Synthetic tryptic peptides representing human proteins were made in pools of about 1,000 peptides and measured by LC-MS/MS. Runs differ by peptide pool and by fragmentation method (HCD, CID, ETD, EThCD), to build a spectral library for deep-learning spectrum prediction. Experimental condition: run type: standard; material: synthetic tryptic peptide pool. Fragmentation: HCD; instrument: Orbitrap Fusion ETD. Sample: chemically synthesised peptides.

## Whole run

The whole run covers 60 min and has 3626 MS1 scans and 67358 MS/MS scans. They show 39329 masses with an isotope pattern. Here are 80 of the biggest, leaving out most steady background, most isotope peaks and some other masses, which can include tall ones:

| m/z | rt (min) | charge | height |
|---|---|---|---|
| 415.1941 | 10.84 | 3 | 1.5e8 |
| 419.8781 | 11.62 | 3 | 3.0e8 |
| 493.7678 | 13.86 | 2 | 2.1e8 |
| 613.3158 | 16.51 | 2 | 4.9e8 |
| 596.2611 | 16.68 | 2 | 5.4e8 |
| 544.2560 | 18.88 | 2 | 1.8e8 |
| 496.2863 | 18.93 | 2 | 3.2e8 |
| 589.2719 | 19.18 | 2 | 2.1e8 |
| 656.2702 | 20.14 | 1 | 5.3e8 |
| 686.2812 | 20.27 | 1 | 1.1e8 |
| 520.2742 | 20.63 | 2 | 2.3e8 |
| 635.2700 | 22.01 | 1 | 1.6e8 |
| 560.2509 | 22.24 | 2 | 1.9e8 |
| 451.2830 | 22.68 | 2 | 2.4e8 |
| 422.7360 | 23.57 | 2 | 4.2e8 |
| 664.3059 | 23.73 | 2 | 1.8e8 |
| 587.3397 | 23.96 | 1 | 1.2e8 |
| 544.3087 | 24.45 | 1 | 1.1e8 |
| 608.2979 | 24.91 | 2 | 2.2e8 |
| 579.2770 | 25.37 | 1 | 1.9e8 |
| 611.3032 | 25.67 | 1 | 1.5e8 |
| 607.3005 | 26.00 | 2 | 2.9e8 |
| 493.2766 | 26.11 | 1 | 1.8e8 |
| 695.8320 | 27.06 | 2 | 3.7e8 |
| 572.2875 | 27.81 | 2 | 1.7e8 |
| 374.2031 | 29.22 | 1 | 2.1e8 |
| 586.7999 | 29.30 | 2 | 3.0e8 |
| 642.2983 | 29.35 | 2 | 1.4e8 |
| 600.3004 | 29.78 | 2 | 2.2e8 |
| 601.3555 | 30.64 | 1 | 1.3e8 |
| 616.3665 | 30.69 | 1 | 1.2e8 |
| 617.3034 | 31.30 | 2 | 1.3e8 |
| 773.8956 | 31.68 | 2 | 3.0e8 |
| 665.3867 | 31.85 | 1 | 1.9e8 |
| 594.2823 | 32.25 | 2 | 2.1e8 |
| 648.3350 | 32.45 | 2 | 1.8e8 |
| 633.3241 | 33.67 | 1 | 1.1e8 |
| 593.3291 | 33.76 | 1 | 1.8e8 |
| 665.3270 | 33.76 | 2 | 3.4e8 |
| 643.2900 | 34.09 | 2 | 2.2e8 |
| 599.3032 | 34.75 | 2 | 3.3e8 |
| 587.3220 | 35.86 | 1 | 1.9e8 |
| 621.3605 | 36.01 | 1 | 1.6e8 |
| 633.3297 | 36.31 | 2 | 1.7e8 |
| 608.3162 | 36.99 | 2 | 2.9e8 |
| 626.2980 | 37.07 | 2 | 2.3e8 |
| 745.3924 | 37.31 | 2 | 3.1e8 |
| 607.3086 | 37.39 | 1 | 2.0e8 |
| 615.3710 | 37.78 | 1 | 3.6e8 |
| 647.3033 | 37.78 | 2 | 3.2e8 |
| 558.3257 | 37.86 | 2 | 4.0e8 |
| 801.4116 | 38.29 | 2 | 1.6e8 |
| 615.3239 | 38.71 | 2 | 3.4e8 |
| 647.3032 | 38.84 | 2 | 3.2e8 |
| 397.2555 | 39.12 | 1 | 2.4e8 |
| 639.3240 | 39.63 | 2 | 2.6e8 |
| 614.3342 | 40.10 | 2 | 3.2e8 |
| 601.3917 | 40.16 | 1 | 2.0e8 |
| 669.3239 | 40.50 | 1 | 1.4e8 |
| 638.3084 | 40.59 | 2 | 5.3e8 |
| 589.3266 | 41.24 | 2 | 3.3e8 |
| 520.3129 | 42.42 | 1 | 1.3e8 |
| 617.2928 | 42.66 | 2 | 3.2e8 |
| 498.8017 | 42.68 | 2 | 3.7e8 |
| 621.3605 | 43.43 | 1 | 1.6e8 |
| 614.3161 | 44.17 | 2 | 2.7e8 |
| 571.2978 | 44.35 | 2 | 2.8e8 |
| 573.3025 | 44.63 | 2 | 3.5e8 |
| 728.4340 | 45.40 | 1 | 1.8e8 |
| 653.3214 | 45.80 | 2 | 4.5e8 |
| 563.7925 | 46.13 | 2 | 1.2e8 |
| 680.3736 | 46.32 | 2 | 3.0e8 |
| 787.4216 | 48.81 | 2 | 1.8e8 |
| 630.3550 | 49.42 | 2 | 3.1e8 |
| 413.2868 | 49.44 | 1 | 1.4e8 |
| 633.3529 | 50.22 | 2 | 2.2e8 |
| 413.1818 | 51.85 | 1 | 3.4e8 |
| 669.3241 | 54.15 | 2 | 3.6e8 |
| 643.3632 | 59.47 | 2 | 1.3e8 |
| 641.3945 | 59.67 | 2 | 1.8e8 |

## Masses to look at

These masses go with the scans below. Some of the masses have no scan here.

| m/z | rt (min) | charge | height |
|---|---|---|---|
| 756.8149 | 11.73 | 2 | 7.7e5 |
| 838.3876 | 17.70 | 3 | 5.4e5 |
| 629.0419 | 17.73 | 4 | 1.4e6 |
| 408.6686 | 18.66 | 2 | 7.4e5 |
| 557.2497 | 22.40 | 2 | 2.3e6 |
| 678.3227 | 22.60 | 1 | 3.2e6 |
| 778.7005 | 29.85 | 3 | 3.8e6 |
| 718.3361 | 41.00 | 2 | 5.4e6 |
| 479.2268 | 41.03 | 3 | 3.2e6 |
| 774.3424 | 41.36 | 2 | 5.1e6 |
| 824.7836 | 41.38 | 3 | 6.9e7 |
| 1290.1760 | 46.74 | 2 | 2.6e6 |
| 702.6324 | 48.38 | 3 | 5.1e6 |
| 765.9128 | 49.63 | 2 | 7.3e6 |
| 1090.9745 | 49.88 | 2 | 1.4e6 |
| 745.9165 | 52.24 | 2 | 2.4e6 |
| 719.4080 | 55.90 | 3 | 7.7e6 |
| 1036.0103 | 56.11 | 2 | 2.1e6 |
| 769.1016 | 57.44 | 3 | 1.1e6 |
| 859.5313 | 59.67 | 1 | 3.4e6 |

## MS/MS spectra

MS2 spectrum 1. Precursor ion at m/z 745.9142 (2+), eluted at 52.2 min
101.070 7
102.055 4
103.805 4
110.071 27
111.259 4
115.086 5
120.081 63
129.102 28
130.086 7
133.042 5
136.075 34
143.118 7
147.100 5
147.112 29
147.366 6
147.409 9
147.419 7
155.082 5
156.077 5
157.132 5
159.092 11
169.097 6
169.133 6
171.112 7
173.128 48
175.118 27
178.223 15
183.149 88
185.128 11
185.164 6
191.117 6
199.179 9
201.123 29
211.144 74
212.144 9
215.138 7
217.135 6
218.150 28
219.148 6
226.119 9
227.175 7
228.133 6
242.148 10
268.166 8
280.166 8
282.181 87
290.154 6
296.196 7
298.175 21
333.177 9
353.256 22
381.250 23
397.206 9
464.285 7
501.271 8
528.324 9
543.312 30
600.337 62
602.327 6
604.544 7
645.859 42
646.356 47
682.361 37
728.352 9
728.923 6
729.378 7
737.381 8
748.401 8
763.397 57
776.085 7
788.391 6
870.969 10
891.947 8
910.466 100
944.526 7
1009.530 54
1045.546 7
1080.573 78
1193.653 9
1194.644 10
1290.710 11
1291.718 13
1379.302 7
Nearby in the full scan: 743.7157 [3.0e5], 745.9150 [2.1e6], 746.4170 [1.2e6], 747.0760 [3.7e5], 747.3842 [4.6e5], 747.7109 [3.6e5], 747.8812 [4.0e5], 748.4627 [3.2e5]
Assignments: imm. F 120.08 | y1-18 129.10 | y1-17 130.09 | imm. Y 136.08 | int. AV-28 143.12 | y1 147.11 | int. GP 155.08 | int. LA-28 157.13 | int. AV 171.11 | a2 173.13 | int. LP-28 183.15 | int. LA 185.13 | b2 201.12 | int. LP 211.14 | int. LP 13C 212.14 | y2 218.15 | int. GPL 268.17 | b3-18 280.17 | int. PLA 282.18 | b3 298.18 | y3 333.18 | int. PLAV 381.25 | int. PLDA 397.21 | b5-18 464.29 | int. PLAVF 528.32 | y5 543.31 | y6 600.34 | y12^2 645.86 | y12^2 13C 646.36 | y7 763.40 | y8 910.47 | y9 1009.53 | y10 1080.57 | y11 1193.65 | y11 13C 1194.64 | y12 1290.71 | y12 13C 1291.72
Candidate: SLPLAVFYGPLDAK
Probability correct: 99%

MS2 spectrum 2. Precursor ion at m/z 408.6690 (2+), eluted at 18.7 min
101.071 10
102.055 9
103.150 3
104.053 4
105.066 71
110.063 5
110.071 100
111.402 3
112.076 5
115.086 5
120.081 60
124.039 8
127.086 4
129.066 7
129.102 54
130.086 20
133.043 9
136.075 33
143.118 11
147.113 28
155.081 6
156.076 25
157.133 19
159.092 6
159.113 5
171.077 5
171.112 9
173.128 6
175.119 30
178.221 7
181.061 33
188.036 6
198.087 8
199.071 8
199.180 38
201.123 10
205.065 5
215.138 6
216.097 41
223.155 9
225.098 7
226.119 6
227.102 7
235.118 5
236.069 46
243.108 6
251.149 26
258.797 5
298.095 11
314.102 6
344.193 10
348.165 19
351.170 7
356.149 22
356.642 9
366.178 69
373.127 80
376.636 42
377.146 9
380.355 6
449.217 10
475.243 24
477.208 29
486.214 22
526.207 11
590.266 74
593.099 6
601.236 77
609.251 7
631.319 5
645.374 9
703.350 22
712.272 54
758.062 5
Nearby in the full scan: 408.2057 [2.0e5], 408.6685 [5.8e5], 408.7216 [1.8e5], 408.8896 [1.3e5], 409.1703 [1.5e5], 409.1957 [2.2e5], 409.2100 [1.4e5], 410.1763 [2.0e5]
Assignments: imm. Q 101.07 | imm. H 110.07 | imm. C(cam) 133.04 | b2-18 198.09 | b2-17 199.07 | b2 216.10 | y2 236.07 | b3-17 314.10 | y6-18^2 356.15 | y6-17^2 356.64 | int. DLH 366.18 | y3 373.13 | y4 486.21 | int. DLHC(+57.02) 526.21 | y5 601.24 | y6-17 712.27
Candidate: SQDLHC(+57.02)G
Probability correct: 99%

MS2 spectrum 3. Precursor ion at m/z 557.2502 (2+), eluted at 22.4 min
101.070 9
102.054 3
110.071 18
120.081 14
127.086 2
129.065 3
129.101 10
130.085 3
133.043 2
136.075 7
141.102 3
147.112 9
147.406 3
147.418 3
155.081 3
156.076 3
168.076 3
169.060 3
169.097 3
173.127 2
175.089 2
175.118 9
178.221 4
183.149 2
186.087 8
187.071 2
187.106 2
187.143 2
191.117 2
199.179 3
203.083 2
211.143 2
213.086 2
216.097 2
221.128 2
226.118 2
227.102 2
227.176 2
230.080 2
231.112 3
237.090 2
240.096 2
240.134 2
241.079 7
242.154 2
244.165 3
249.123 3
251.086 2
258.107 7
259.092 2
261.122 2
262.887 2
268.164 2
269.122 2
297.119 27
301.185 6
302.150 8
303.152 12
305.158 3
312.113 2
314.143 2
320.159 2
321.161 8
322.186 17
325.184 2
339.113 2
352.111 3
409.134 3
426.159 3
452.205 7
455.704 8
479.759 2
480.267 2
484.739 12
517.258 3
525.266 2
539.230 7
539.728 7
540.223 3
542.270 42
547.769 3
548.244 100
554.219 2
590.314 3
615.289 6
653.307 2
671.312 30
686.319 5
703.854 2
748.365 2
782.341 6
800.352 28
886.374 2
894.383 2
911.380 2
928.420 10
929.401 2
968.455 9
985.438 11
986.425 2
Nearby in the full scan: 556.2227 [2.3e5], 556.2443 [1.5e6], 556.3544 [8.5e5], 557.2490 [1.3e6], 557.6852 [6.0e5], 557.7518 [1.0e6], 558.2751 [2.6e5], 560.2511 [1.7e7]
Assignments: a1 101.07 | imm. E 102.05 | imm. F 120.08 | imm. Y 136.08 | b2-18 168.08 | b2-17 169.06 | y1 175.12 | b2 186.09 | int. EG 187.07 | int. QE-18 240.10 | int. EE-18 241.08 | int. QE 258.11 | int. EE 259.09 | b3-17 297.12 | y2-17 305.16 | b3 314.14 | y2 322.19 | b4-17 426.16 | y7-18^2 455.70 | y4 542.27 | parent-18^2 548.24 | b5-18 554.22 | y5-18 653.31 | y5 671.31 | y6-18 782.34 | y6 800.35 | y7-17 911.38 | y7 928.42 | y8 985.44 | y8 13C 986.43
Candidate: QGQEEGYFR
Probability correct: 99%

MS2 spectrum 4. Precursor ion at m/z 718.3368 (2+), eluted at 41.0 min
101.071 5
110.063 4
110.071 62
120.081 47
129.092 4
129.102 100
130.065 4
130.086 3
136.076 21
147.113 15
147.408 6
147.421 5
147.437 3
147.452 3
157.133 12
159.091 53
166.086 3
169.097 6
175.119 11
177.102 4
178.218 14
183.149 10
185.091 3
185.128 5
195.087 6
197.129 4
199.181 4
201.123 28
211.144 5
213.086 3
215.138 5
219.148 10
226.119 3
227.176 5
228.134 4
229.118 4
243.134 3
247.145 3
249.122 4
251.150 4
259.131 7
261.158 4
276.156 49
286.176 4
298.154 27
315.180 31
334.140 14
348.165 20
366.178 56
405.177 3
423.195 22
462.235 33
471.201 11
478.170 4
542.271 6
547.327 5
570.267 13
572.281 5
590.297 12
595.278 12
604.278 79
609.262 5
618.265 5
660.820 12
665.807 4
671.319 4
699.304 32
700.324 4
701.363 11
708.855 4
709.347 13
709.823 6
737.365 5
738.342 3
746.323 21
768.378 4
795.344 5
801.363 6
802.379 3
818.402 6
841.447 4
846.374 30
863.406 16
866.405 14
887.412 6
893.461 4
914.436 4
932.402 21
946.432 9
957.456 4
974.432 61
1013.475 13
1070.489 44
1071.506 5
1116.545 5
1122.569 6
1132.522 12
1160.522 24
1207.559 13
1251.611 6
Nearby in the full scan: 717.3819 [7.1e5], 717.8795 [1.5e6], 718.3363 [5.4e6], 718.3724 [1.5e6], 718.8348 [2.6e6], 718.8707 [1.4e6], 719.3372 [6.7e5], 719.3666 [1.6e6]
Assignments: imm. Q 101.07 | imm. H 110.07 | imm. F 120.08 | imm. W 159.09 | int. HG 195.09 | a2 201.12 | b2 229.12 | int. IH 251.15 | y2-17 259.13 | y2 276.16 | int. WK 315.18 | int. GFE 334.14 | b3-18 348.17 | b3 366.18 | b4-18 405.18 | b4 423.20 | y3 462.24 | int. HGFE 471.20 | a5 542.27 | b5 570.27 | y4-18 572.28 | y4 590.30 | y9-18^2 595.28 | y9^2 604.28 | y10^2 660.82 | a6 671.32 | b6 699.30 | parent-18^2 709.35 | parent-17^2 709.82 | y5 737.37 | b7 846.37 | y6 866.41 | a8 946.43 | b8 974.43 | y7 1013.48 | y8 1070.49 | y8 13C 1071.51 | a9 1132.52 | b9 1160.52 | y9 1207.56
Candidate: DIHGFEFQWKE
Probability correct: 99%

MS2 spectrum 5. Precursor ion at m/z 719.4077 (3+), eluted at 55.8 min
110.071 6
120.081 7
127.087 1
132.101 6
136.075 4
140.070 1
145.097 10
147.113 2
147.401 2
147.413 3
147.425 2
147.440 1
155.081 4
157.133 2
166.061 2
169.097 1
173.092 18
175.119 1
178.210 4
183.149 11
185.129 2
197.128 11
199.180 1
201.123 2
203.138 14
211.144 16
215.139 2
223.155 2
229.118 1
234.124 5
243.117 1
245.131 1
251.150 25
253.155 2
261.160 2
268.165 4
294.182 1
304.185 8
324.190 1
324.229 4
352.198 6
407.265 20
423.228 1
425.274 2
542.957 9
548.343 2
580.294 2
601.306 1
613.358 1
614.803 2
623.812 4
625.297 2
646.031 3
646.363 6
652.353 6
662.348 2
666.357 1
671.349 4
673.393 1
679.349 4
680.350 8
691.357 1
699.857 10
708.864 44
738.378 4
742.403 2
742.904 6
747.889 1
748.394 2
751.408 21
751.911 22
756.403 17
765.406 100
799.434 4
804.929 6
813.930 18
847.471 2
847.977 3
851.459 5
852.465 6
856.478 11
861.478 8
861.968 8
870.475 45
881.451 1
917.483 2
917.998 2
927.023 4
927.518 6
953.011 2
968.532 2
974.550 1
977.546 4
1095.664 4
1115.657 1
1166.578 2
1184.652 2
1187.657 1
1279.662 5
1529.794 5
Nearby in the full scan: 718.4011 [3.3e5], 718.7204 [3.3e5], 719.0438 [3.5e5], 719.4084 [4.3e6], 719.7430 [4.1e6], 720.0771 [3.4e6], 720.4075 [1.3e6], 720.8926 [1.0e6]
Assignments: imm. H 110.07 | y1 132.10 | int. TA-28 145.10 | int. TA-18 155.08 | int. TA 173.09 | int. LP-28 183.15 | y2-18 185.13 | int. IT-18 197.13 | int. SL 201.12 | y2 203.14 | int. LP 211.14 | int. IT 215.14 | a2 223.16 | int. DL 229.12 | b2 251.15 | int. GLP 268.17 | y3 304.19 | int. LPL 324.23 | b3 352.20 | b4 423.23 | int. PLIT 425.27 | b11^2 580.29 | b12-18^2 614.80 | b12^2 623.81 | b6 625.30 | b13-18^2 671.35 | b13^2 680.35 | b14-18^2 699.86 | b14^2 708.86 | b7 738.38 | b15-18^2 756.40 | b15^2 765.41 | b16-18^2 804.93 | b16^2 813.93 | b8 851.46 | b8 13C 852.47 | b17-18^2 861.48 | b17-17^2 861.97 | b17^2 870.48 | b18-18^2 918.00 | b18^2 927.02 | b18^2 13C 927.52 | b19-18^2 968.53 | b19^2 977.55 | b15 1529.79
Candidate: LHTASDLLGNHSLGLPLITAL
Probability correct: 99%

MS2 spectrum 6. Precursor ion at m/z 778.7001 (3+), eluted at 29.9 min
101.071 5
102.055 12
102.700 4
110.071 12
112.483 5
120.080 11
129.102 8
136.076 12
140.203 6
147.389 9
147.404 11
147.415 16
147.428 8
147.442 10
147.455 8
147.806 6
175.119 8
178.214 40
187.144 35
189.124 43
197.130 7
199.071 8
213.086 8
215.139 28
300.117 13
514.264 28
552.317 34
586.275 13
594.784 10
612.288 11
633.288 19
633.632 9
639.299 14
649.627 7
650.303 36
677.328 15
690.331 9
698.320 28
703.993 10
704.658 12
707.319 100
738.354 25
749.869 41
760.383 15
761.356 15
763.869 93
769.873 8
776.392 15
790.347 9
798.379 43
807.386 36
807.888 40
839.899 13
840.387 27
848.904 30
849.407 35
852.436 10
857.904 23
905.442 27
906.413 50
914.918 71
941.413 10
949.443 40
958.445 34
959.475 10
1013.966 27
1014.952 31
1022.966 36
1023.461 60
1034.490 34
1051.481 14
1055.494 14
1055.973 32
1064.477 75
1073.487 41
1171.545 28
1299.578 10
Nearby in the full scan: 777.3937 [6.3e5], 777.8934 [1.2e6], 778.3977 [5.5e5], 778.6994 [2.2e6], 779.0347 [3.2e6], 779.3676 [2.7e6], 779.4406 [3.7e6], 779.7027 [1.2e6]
Assignments: imm. Q 101.07 | a1 102.06 | imm. H 110.07 | imm. Y 136.08 | int. TL-28 187.14 | y2 189.12 | int. TL-18 197.13 | int. TL 215.14 | b4 514.26 | b9^2 586.28 | b10^2 650.30 | b5 677.33 | b11-18^2 698.32 | b11^2 707.32 | b12^2 763.87 | b6 776.39 | y8-18 790.35 | b13-18^2 798.38 | b13^2 807.39 | b13^2 13C 807.89 | b14-18^2 848.90 | b14-17^2 849.41 | b14^2 857.90 | b7 905.44 | b15-17^2 906.41 | b15^2 914.92 | b16-18^2 949.44 | b16^2 958.45 | b17-18^2 1013.97 | b17^2 1022.97 | b17^2 13C 1023.46 | b8 1034.49 | b18-18^2 1064.48 | b18^2 1073.49 | b9 1171.55 | b10 1299.58
Candidate: ERLDYVEEHQNLSTNSETLG
Probability correct: 99%

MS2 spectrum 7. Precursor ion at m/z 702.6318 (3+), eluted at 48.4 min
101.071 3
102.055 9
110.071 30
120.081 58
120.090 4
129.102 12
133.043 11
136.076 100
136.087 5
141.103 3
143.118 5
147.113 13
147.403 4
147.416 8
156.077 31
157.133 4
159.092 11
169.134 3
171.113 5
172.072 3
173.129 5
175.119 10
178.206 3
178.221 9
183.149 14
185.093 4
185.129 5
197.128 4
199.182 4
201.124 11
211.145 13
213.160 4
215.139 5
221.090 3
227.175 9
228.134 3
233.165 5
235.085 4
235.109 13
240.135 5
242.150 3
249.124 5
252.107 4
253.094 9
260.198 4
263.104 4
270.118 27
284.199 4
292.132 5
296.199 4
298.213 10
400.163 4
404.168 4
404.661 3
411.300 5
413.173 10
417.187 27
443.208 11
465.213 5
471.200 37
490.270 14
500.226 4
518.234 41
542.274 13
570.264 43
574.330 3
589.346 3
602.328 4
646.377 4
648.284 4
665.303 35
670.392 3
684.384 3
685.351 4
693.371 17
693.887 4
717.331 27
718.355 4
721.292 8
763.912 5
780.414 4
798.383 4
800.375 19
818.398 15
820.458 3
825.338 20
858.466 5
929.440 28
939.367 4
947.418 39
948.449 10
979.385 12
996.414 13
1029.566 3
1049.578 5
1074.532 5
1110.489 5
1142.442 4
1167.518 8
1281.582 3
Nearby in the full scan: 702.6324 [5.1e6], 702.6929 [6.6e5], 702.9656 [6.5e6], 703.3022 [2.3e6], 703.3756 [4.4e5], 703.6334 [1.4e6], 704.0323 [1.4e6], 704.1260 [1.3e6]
Assignments: imm. E 102.06 | imm. H 110.07 | imm. F 120.08 | imm. C(cam) 133.04 | imm. Y 136.08 | y1 156.08 | int. GN 172.07 | int. YG 221.09 | a2 235.11 | int. FT 249.12 | y2-18 252.11 | y2-17 253.09 | b2 263.10 | y2 270.12 | y3-17 400.16 | y6-18^2 404.17 | y6-17^2 404.66 | y6^2 413.17 | y3 417.19 | a4 443.21 | b8-18^2 465.21 | b4 471.20 | y4-18 500.23 | y4 518.23 | a5 542.27 | b5 570.26 | y5-17 648.28 | y5 665.30 | b6 717.33 | b12^2 721.29 | b7-18 800.38 | b7 818.40 | y6 825.34 | b8-18 929.44 | y7 939.37 | b8 947.42 | y8-17 979.39 | y8 996.41 | b9 1110.49 | y9-17 1142.44 | b10 1167.52 | b11 1281.58
Candidate: DFAHVFTEYGNC(+57.02)FTFNH
Probability correct: 99%

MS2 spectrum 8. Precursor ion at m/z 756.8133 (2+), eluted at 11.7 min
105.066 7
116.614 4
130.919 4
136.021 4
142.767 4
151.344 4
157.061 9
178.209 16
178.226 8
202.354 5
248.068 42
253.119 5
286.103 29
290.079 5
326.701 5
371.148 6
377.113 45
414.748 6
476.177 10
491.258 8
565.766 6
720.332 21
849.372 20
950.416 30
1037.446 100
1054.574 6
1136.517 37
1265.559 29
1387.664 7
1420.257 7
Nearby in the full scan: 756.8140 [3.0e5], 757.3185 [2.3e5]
Assignments: b2 248.07 | int. C(+57.02)E 290.08 | b3 377.11 | b4 476.18 | y4 491.26 | y6 720.33 | y7 849.37 | y8 950.42 | y9 1037.45 | y10 1136.52 | y11 1265.56
Candidate: SC(+57.02)EVSTENDQSTR
Probability correct: 99%

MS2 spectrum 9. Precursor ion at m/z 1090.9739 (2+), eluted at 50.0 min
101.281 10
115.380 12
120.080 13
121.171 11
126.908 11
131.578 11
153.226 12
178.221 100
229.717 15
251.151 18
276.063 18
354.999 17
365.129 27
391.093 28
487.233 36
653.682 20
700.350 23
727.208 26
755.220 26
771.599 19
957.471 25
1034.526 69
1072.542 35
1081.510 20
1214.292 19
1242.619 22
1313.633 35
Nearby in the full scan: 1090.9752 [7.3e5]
Assignments: imm. F 120.08 | b2 276.06 | int. C(+57.02)GF 365.13 | b3 391.09 | y4 487.23 | y6 700.35 | a6 727.21 | b6 755.22 | y9 957.47 | y12 1242.62 | y13 1313.63
Candidate: C(+57.02)DDC(+57.02)GFLADGLSGLNVHIAM(+15.99)
Probability correct: 90%

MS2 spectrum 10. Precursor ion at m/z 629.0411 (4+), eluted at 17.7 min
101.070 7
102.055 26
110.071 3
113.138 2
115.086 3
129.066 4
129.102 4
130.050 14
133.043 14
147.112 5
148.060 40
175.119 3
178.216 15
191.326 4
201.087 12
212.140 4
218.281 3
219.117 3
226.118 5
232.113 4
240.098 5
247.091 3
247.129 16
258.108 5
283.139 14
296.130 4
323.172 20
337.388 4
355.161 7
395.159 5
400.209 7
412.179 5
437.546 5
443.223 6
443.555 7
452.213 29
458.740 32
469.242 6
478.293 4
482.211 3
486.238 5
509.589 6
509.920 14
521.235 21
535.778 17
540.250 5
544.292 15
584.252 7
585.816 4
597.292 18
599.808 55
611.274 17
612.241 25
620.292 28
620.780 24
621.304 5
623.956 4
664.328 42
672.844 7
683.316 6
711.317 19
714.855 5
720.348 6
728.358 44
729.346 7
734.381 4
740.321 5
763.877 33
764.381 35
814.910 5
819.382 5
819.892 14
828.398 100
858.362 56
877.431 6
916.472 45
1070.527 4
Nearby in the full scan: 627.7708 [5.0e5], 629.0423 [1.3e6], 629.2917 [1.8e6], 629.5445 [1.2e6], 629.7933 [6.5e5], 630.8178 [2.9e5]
Assignments: imm. Q 101.07 | imm. E 102.06 | imm. H 110.07 | y1-18 130.05 | imm. C(cam) 133.04 | y1 148.06 | int. AE 201.09 | int. PQ 226.12 | int. QE-18 240.10 | y2 247.13 | int. QE 258.11 | int. PGQ 283.14 | int. PPQ 323.17 | int. PQE 355.16 | b11^3 400.21 | int. EPGQ 412.18 | b12^3 443.22 | b12^3 13C 443.56 | int. EPPQ 452.21 | b8^2 458.74 | b4 478.29 | b14^3 509.59 | b10^2 535.78 | b11^2 599.81 | int. PGQEQA 611.27 | int. PPQEC(+57.02) 612.24 | b12^2 664.33 | int. PPQEC(+57.02)V 711.32 | b13^2 728.36 | b14^2 763.88 | b14^2 13C 764.38 | b15-17^2 819.89 | b15^2 828.40 | y7 858.36 | b8 916.47
Candidate: RHLATHAEPGQEQAEPPQEC(+57.02)VE
Probability correct: 90%

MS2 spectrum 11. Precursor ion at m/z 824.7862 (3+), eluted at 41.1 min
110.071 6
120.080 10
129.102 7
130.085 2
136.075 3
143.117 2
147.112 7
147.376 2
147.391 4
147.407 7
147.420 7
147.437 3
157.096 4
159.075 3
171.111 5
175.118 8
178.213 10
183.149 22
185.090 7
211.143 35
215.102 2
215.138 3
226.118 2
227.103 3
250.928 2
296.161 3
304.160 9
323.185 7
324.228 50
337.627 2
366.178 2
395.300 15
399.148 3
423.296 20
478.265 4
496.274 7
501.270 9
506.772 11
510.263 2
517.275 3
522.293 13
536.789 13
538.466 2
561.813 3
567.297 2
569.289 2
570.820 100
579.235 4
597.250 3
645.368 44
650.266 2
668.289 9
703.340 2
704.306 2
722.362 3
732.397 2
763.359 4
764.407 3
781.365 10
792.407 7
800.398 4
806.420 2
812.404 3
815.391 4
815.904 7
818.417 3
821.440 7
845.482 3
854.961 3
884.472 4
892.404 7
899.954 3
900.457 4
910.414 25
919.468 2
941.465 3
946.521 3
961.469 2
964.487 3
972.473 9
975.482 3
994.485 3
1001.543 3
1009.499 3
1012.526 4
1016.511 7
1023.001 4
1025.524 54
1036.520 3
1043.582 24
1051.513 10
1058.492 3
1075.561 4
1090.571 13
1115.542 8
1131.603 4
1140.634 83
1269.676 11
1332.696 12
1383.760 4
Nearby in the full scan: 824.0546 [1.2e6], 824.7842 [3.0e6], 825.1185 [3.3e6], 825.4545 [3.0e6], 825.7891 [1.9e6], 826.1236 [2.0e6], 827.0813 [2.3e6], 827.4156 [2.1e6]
Assignments: y1-18 129.10 | y1-17 130.09 | y1 147.11 | int. PS-28 157.10 | int. SA 159.08 | a2 183.15 | int. PS 185.09 | b2 211.14 | int. EP 227.10 | int. PPT 296.16 | y6^2 323.19 | b3 324.23 | a4 395.30 | int. PDEG 399.15 | b4 423.30 | int. PPTSI 496.27 | y10^2 522.29 | y11-18^2 561.81 | y11^2 570.82 | int. PDEGPT 597.25 | y6 645.37 | b7 764.41 | b8 821.44 | y8 845.48 | y17^2 854.96 | y9 946.52 | y20-18^2 1016.51 | y20^2 1025.52 | y10 1043.58 | b11 1090.57 | y22^2 1131.60 | y11 1140.63 | y12 1269.68 | b13 1332.70
Candidate: PLLVPDEGPTALEPPTSIPSASRK
Probability correct: 99%

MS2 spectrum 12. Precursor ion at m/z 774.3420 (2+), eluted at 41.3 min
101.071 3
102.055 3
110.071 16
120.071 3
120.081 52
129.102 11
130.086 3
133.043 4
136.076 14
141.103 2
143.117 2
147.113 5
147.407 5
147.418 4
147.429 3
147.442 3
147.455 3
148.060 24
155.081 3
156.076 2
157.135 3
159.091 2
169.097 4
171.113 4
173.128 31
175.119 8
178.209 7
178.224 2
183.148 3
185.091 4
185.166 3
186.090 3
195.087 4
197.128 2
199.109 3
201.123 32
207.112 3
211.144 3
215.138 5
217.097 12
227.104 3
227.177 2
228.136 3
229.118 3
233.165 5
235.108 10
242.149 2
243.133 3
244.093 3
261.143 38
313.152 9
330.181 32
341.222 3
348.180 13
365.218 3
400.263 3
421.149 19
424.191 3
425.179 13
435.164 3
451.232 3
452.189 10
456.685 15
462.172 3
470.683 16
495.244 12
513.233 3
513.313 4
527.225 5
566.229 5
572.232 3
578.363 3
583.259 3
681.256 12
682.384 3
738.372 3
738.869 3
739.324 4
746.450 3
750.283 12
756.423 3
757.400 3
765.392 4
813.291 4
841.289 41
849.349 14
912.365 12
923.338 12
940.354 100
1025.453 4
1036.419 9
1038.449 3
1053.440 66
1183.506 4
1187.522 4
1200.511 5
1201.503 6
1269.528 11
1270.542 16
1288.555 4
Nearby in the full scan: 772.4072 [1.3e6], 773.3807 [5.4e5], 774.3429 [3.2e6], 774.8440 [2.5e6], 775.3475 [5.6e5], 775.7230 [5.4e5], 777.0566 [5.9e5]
Assignments: imm. E 102.06 | imm. H 110.07 | imm. F 120.08 | imm. C(cam) 133.04 | y1 148.06 | int. SL-28 173.13 | b2 186.09 | int. SL 201.12 | int. FS-28 207.11 | int. FS-18 217.10 | int. FS 235.11 | y2-18 243.13 | y2 261.14 | y3 348.18 | b7^2 421.15 | a4 424.19 | b4-17 435.16 | b4 452.19 | b8-17^2 462.17 | b8^2 470.68 | y4 495.24 | b9^2 527.23 | b5 566.23 | b6 681.26 | a7 813.29 | b7 841.29 | a8 912.37 | b8-17 923.34 | b8 940.35 | a9 1025.45 | b9-17 1036.42 | b9 1053.44 | b10 1200.51 | b10 13C 1201.50 | b11-18 1269.53 | b11-18 13C 1270.54
Candidate: NAEHNDC(+57.02)VIFSLE
Probability correct: 99%

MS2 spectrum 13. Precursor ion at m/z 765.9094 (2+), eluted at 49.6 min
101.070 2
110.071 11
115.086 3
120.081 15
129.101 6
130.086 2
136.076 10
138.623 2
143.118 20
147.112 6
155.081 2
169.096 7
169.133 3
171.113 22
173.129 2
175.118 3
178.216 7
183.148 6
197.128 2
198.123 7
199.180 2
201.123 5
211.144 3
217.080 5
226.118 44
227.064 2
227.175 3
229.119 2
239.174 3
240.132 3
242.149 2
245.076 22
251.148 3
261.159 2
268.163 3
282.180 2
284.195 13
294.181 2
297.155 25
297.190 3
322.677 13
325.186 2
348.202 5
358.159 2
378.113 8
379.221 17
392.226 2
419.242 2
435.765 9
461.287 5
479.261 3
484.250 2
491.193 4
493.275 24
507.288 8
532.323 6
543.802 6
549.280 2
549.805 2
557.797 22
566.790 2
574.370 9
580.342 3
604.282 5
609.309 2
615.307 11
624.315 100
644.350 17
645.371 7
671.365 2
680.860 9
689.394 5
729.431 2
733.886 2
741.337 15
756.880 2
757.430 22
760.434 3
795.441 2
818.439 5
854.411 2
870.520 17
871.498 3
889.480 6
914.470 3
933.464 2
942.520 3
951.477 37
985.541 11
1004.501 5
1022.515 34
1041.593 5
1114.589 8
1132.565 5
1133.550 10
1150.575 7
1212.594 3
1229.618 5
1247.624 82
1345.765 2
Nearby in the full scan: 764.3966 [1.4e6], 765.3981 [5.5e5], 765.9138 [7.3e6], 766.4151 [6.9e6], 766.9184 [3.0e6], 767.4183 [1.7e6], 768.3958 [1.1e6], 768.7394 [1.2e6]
Assignments: imm. Q 101.07 | imm. H 110.07 | a2 143.12 | int. AP 169.10 | b2 171.11 | int. IP-28 183.15 | int. PQ-28 198.12 | int. II-28 199.18 | int. LD-28 201.12 | int. IP 211.14 | int. PQ 226.12 | int. II 227.18 | int. LD 229.12 | y2-18 245.08 | int. LH 251.15 | int. APL 282.18 | b3 284.20 | int. PQA 297.16 | int. PLH 348.20 | int. LDE 358.16 | y3 378.11 | int. APLH 419.24 | int. PLHL 461.29 | int. HLLD 479.26 | y4 491.19 | int. PQAPL 507.29 | y10-18^2 566.79 | int. PLHLL 574.37 | b6 580.34 | y5 604.28 | y11-18^2 615.31 | y11^2 624.32 | int. PQAPLH 644.35 | y12^2 680.86 | int. PLHLLD 689.39 | y6 741.34 | y7 854.41 | y8-18 933.46 | y8 951.48 | y9-18 1004.50 | y9 1022.52 | y10-18 1132.57 | y10-17 1133.55 | y10 1150.58 | y11-18 1229.62 | y11 1247.62
Candidate: GIIPQAPLHLLDED
Probability correct: 99%

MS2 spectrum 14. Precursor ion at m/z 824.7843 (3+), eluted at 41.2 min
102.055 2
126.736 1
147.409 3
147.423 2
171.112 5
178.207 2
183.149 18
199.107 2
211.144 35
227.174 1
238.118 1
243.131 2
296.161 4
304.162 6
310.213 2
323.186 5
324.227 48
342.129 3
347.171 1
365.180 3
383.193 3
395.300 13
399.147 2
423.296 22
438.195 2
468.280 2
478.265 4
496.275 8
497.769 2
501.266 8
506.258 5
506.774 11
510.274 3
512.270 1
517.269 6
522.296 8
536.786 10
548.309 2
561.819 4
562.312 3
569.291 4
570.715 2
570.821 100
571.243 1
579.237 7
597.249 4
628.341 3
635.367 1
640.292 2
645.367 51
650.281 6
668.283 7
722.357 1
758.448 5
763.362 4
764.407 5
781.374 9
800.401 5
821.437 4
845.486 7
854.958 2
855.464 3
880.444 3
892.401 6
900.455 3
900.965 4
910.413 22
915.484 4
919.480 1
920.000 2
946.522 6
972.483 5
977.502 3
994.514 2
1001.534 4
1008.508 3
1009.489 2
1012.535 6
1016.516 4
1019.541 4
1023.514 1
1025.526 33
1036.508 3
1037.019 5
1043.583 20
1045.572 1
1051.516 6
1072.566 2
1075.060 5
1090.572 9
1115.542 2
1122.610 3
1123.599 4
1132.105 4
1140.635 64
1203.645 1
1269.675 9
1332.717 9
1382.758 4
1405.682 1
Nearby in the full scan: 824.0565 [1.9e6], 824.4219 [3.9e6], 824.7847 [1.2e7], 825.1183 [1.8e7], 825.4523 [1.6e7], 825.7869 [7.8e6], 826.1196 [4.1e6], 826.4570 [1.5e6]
Same precursor as scan 11 and at about the same time. Shared peaks include scan 11's y9, y10, y10^2, y11, y11^2, y12, y17^2 and y20^2.
Assignments: imm. E 102.06 | int. PT-28 171.11 | a2 183.15 | int. PT 199.11 | b2 211.14 | int. LL 227.17 | int. LE 243.13 | int. PPT 296.16 | int. LVP 310.21 | y6^2 323.19 | b3 324.23 | int. PDE 342.13 | int. PPTS 383.19 | a4 395.30 | int. PDEG 399.15 | b4 423.30 | int. PPTSI 496.28 | int. PTALE 512.27 | y10^2 522.30 | y5 548.31 | y11-18^2 561.82 | y11-17^2 562.31 | y11^2 570.82 | int. PDEGPT 597.25 | y6-17 628.34 | b6 635.37 | y6 645.37 | y7 758.45 | b7 764.41 | b8 821.44 | y8 845.49 | y17^2 854.96 | y17^2 13C 855.46 | y18^2 919.48 | y9 946.52 | b10-18 1001.53 | y20-18^2 1016.52 | b10 1019.54 | y20^2 1025.53 | y10 1043.58 | b11-18 1072.57 | y21^2 1075.06 | b11 1090.57 | y11-18 1122.61 | y11-17 1123.60 | y11 1140.64 | b12 1203.65 | y12 1269.68 | b13 1332.72 | y13 1382.76
Candidate: PLLVPDEGPTALEPPTSIPSASRK
Probability correct: 99%

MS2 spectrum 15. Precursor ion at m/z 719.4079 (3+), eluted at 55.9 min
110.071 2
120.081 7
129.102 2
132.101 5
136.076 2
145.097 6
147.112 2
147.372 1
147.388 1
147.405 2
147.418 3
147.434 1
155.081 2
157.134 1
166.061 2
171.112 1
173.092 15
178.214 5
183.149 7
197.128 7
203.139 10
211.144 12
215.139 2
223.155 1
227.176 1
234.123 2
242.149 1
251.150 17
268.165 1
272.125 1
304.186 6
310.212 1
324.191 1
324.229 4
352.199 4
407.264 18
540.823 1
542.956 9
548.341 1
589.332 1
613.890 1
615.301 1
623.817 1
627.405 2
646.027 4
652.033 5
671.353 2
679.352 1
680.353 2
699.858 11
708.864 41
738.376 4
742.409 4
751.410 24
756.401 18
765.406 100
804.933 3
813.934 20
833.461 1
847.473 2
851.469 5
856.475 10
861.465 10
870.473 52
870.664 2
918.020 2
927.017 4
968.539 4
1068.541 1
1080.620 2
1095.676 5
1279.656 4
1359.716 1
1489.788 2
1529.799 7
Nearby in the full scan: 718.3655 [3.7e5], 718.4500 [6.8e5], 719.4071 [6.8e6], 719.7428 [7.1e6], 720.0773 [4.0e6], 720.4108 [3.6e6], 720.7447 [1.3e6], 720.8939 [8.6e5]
The same precursor as scan 5 and at about the same time. Shared peaks include scan 5's b15, b15^2, b16^2, b17^2, b18^2, y1, y2 and y3.
Assignments: imm. H 110.07 | y1 132.10 | int. TA-28 145.10 | int. TA-18 155.08 | int. LG 171.11 | int. TA 173.09 | int. LP-28 183.15 | int. IT-18 197.13 | y2 203.14 | int. LP 211.14 | int. IT 215.14 | a2 223.16 | int. LL 227.18 | b2 251.15 | int. GLP 268.17 | y3 304.19 | int. LPL 324.23 | b3 352.20 | b12-17^2 615.30 | b12^2 623.82 | y6 627.41 | b13-18^2 671.35 | b13^2 680.35 | b14-18^2 699.86 | b14^2 708.86 | b7 738.38 | b15-18^2 756.40 | b15^2 765.41 | b16-18^2 804.93 | b16^2 813.93 | b8 851.47 | b17-18^2 861.47 | b17^2 870.47 | b18-18^2 918.02 | b18^2 927.02 | b19-18^2 968.54 | b15 1529.80
Candidate: LHTASDLLGNHSLGLPLITAL
Probability correct: 99%

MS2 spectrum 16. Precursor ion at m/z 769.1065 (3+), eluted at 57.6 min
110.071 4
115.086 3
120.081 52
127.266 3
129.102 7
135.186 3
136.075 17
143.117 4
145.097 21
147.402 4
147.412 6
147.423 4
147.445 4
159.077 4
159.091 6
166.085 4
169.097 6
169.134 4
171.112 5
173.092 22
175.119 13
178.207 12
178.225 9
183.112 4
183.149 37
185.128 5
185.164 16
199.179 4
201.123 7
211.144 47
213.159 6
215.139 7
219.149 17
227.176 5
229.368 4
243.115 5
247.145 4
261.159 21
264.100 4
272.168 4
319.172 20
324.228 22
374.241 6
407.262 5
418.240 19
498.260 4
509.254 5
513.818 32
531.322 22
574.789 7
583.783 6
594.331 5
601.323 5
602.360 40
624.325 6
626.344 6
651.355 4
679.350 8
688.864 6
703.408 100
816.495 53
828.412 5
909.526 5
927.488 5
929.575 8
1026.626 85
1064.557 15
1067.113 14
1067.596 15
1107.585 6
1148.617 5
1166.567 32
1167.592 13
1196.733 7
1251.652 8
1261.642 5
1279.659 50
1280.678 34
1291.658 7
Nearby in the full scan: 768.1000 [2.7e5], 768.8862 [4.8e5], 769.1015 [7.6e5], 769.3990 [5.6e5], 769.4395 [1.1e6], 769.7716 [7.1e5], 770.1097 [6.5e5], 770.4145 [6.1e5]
Assignments: imm. H 110.07 | int. LG-28 143.12 | a2 145.10 | int. AS 159.08 | int. LG 171.11 | b2 173.09 | y1 175.12 | int. SL-18 183.11 | int. LP-28 183.15 | int. AL 185.13 | int. LV-28 185.16 | int. LL-28 199.18 | int. SL 201.12 | int. LP 211.14 | int. LV 213.16 | int. IT 215.14 | int. LL 227.18 | y3 319.17 | int. LPL 324.23 | y4 418.24 | y10^2 513.82 | y5 531.32 | b12-18^2 574.79 | b6 601.32 | y6 602.36 | b14^2 688.86 | y7 703.41 | y8 816.50 | y18^2 909.53 | y9 929.58 | y10 1026.63 | b12 1166.57 | y12 1196.73 | a13 1251.65 | b13-18 1261.64 | b13 1279.66 | b13 13C 1280.68
Candidate: TASDLLGNHSLGLPLITALVGSR
Probability correct: 90%

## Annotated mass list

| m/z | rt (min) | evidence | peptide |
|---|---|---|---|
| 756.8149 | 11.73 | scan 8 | SC(+57.02)EVSTENDQSTR |
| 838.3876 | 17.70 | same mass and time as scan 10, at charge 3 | RHLATHAEPGQEQAEPPQEC(+57.02)VE |
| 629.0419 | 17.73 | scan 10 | RHLATHAEPGQEQAEPPQEC(+57.02)VE |
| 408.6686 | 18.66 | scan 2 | SQDLHC(+57.02)G |
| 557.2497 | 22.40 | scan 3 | QGQEEGYFR |
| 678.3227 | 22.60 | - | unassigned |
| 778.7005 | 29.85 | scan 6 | ERLDYVEEHQNLSTNSETLG |
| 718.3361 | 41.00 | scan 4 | DIHGFEFQWKE |
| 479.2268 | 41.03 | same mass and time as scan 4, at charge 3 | DIHGFEFQWKE |
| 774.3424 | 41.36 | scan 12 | NAEHNDC(+57.02)VIFSLE |
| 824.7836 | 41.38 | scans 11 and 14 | PLLVPDEGPTALEPPTSIPSASRK |
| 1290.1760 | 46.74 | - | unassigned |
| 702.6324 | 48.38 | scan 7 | DFAHVFTEYGNC(+57.02)FTFNH |
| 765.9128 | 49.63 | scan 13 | GIIPQAPLHLLDED |
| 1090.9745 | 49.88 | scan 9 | C(+57.02)DDC(+57.02)GFLADGLSGLNVHIAM(+15.99) |
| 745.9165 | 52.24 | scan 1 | SLPLAVFYGPLDAK |
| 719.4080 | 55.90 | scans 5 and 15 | LHTASDLLGNHSLGLPLITAL |
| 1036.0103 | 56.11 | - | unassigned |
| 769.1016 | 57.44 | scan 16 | TASDLLGNHSLGLPLITALVGSR |
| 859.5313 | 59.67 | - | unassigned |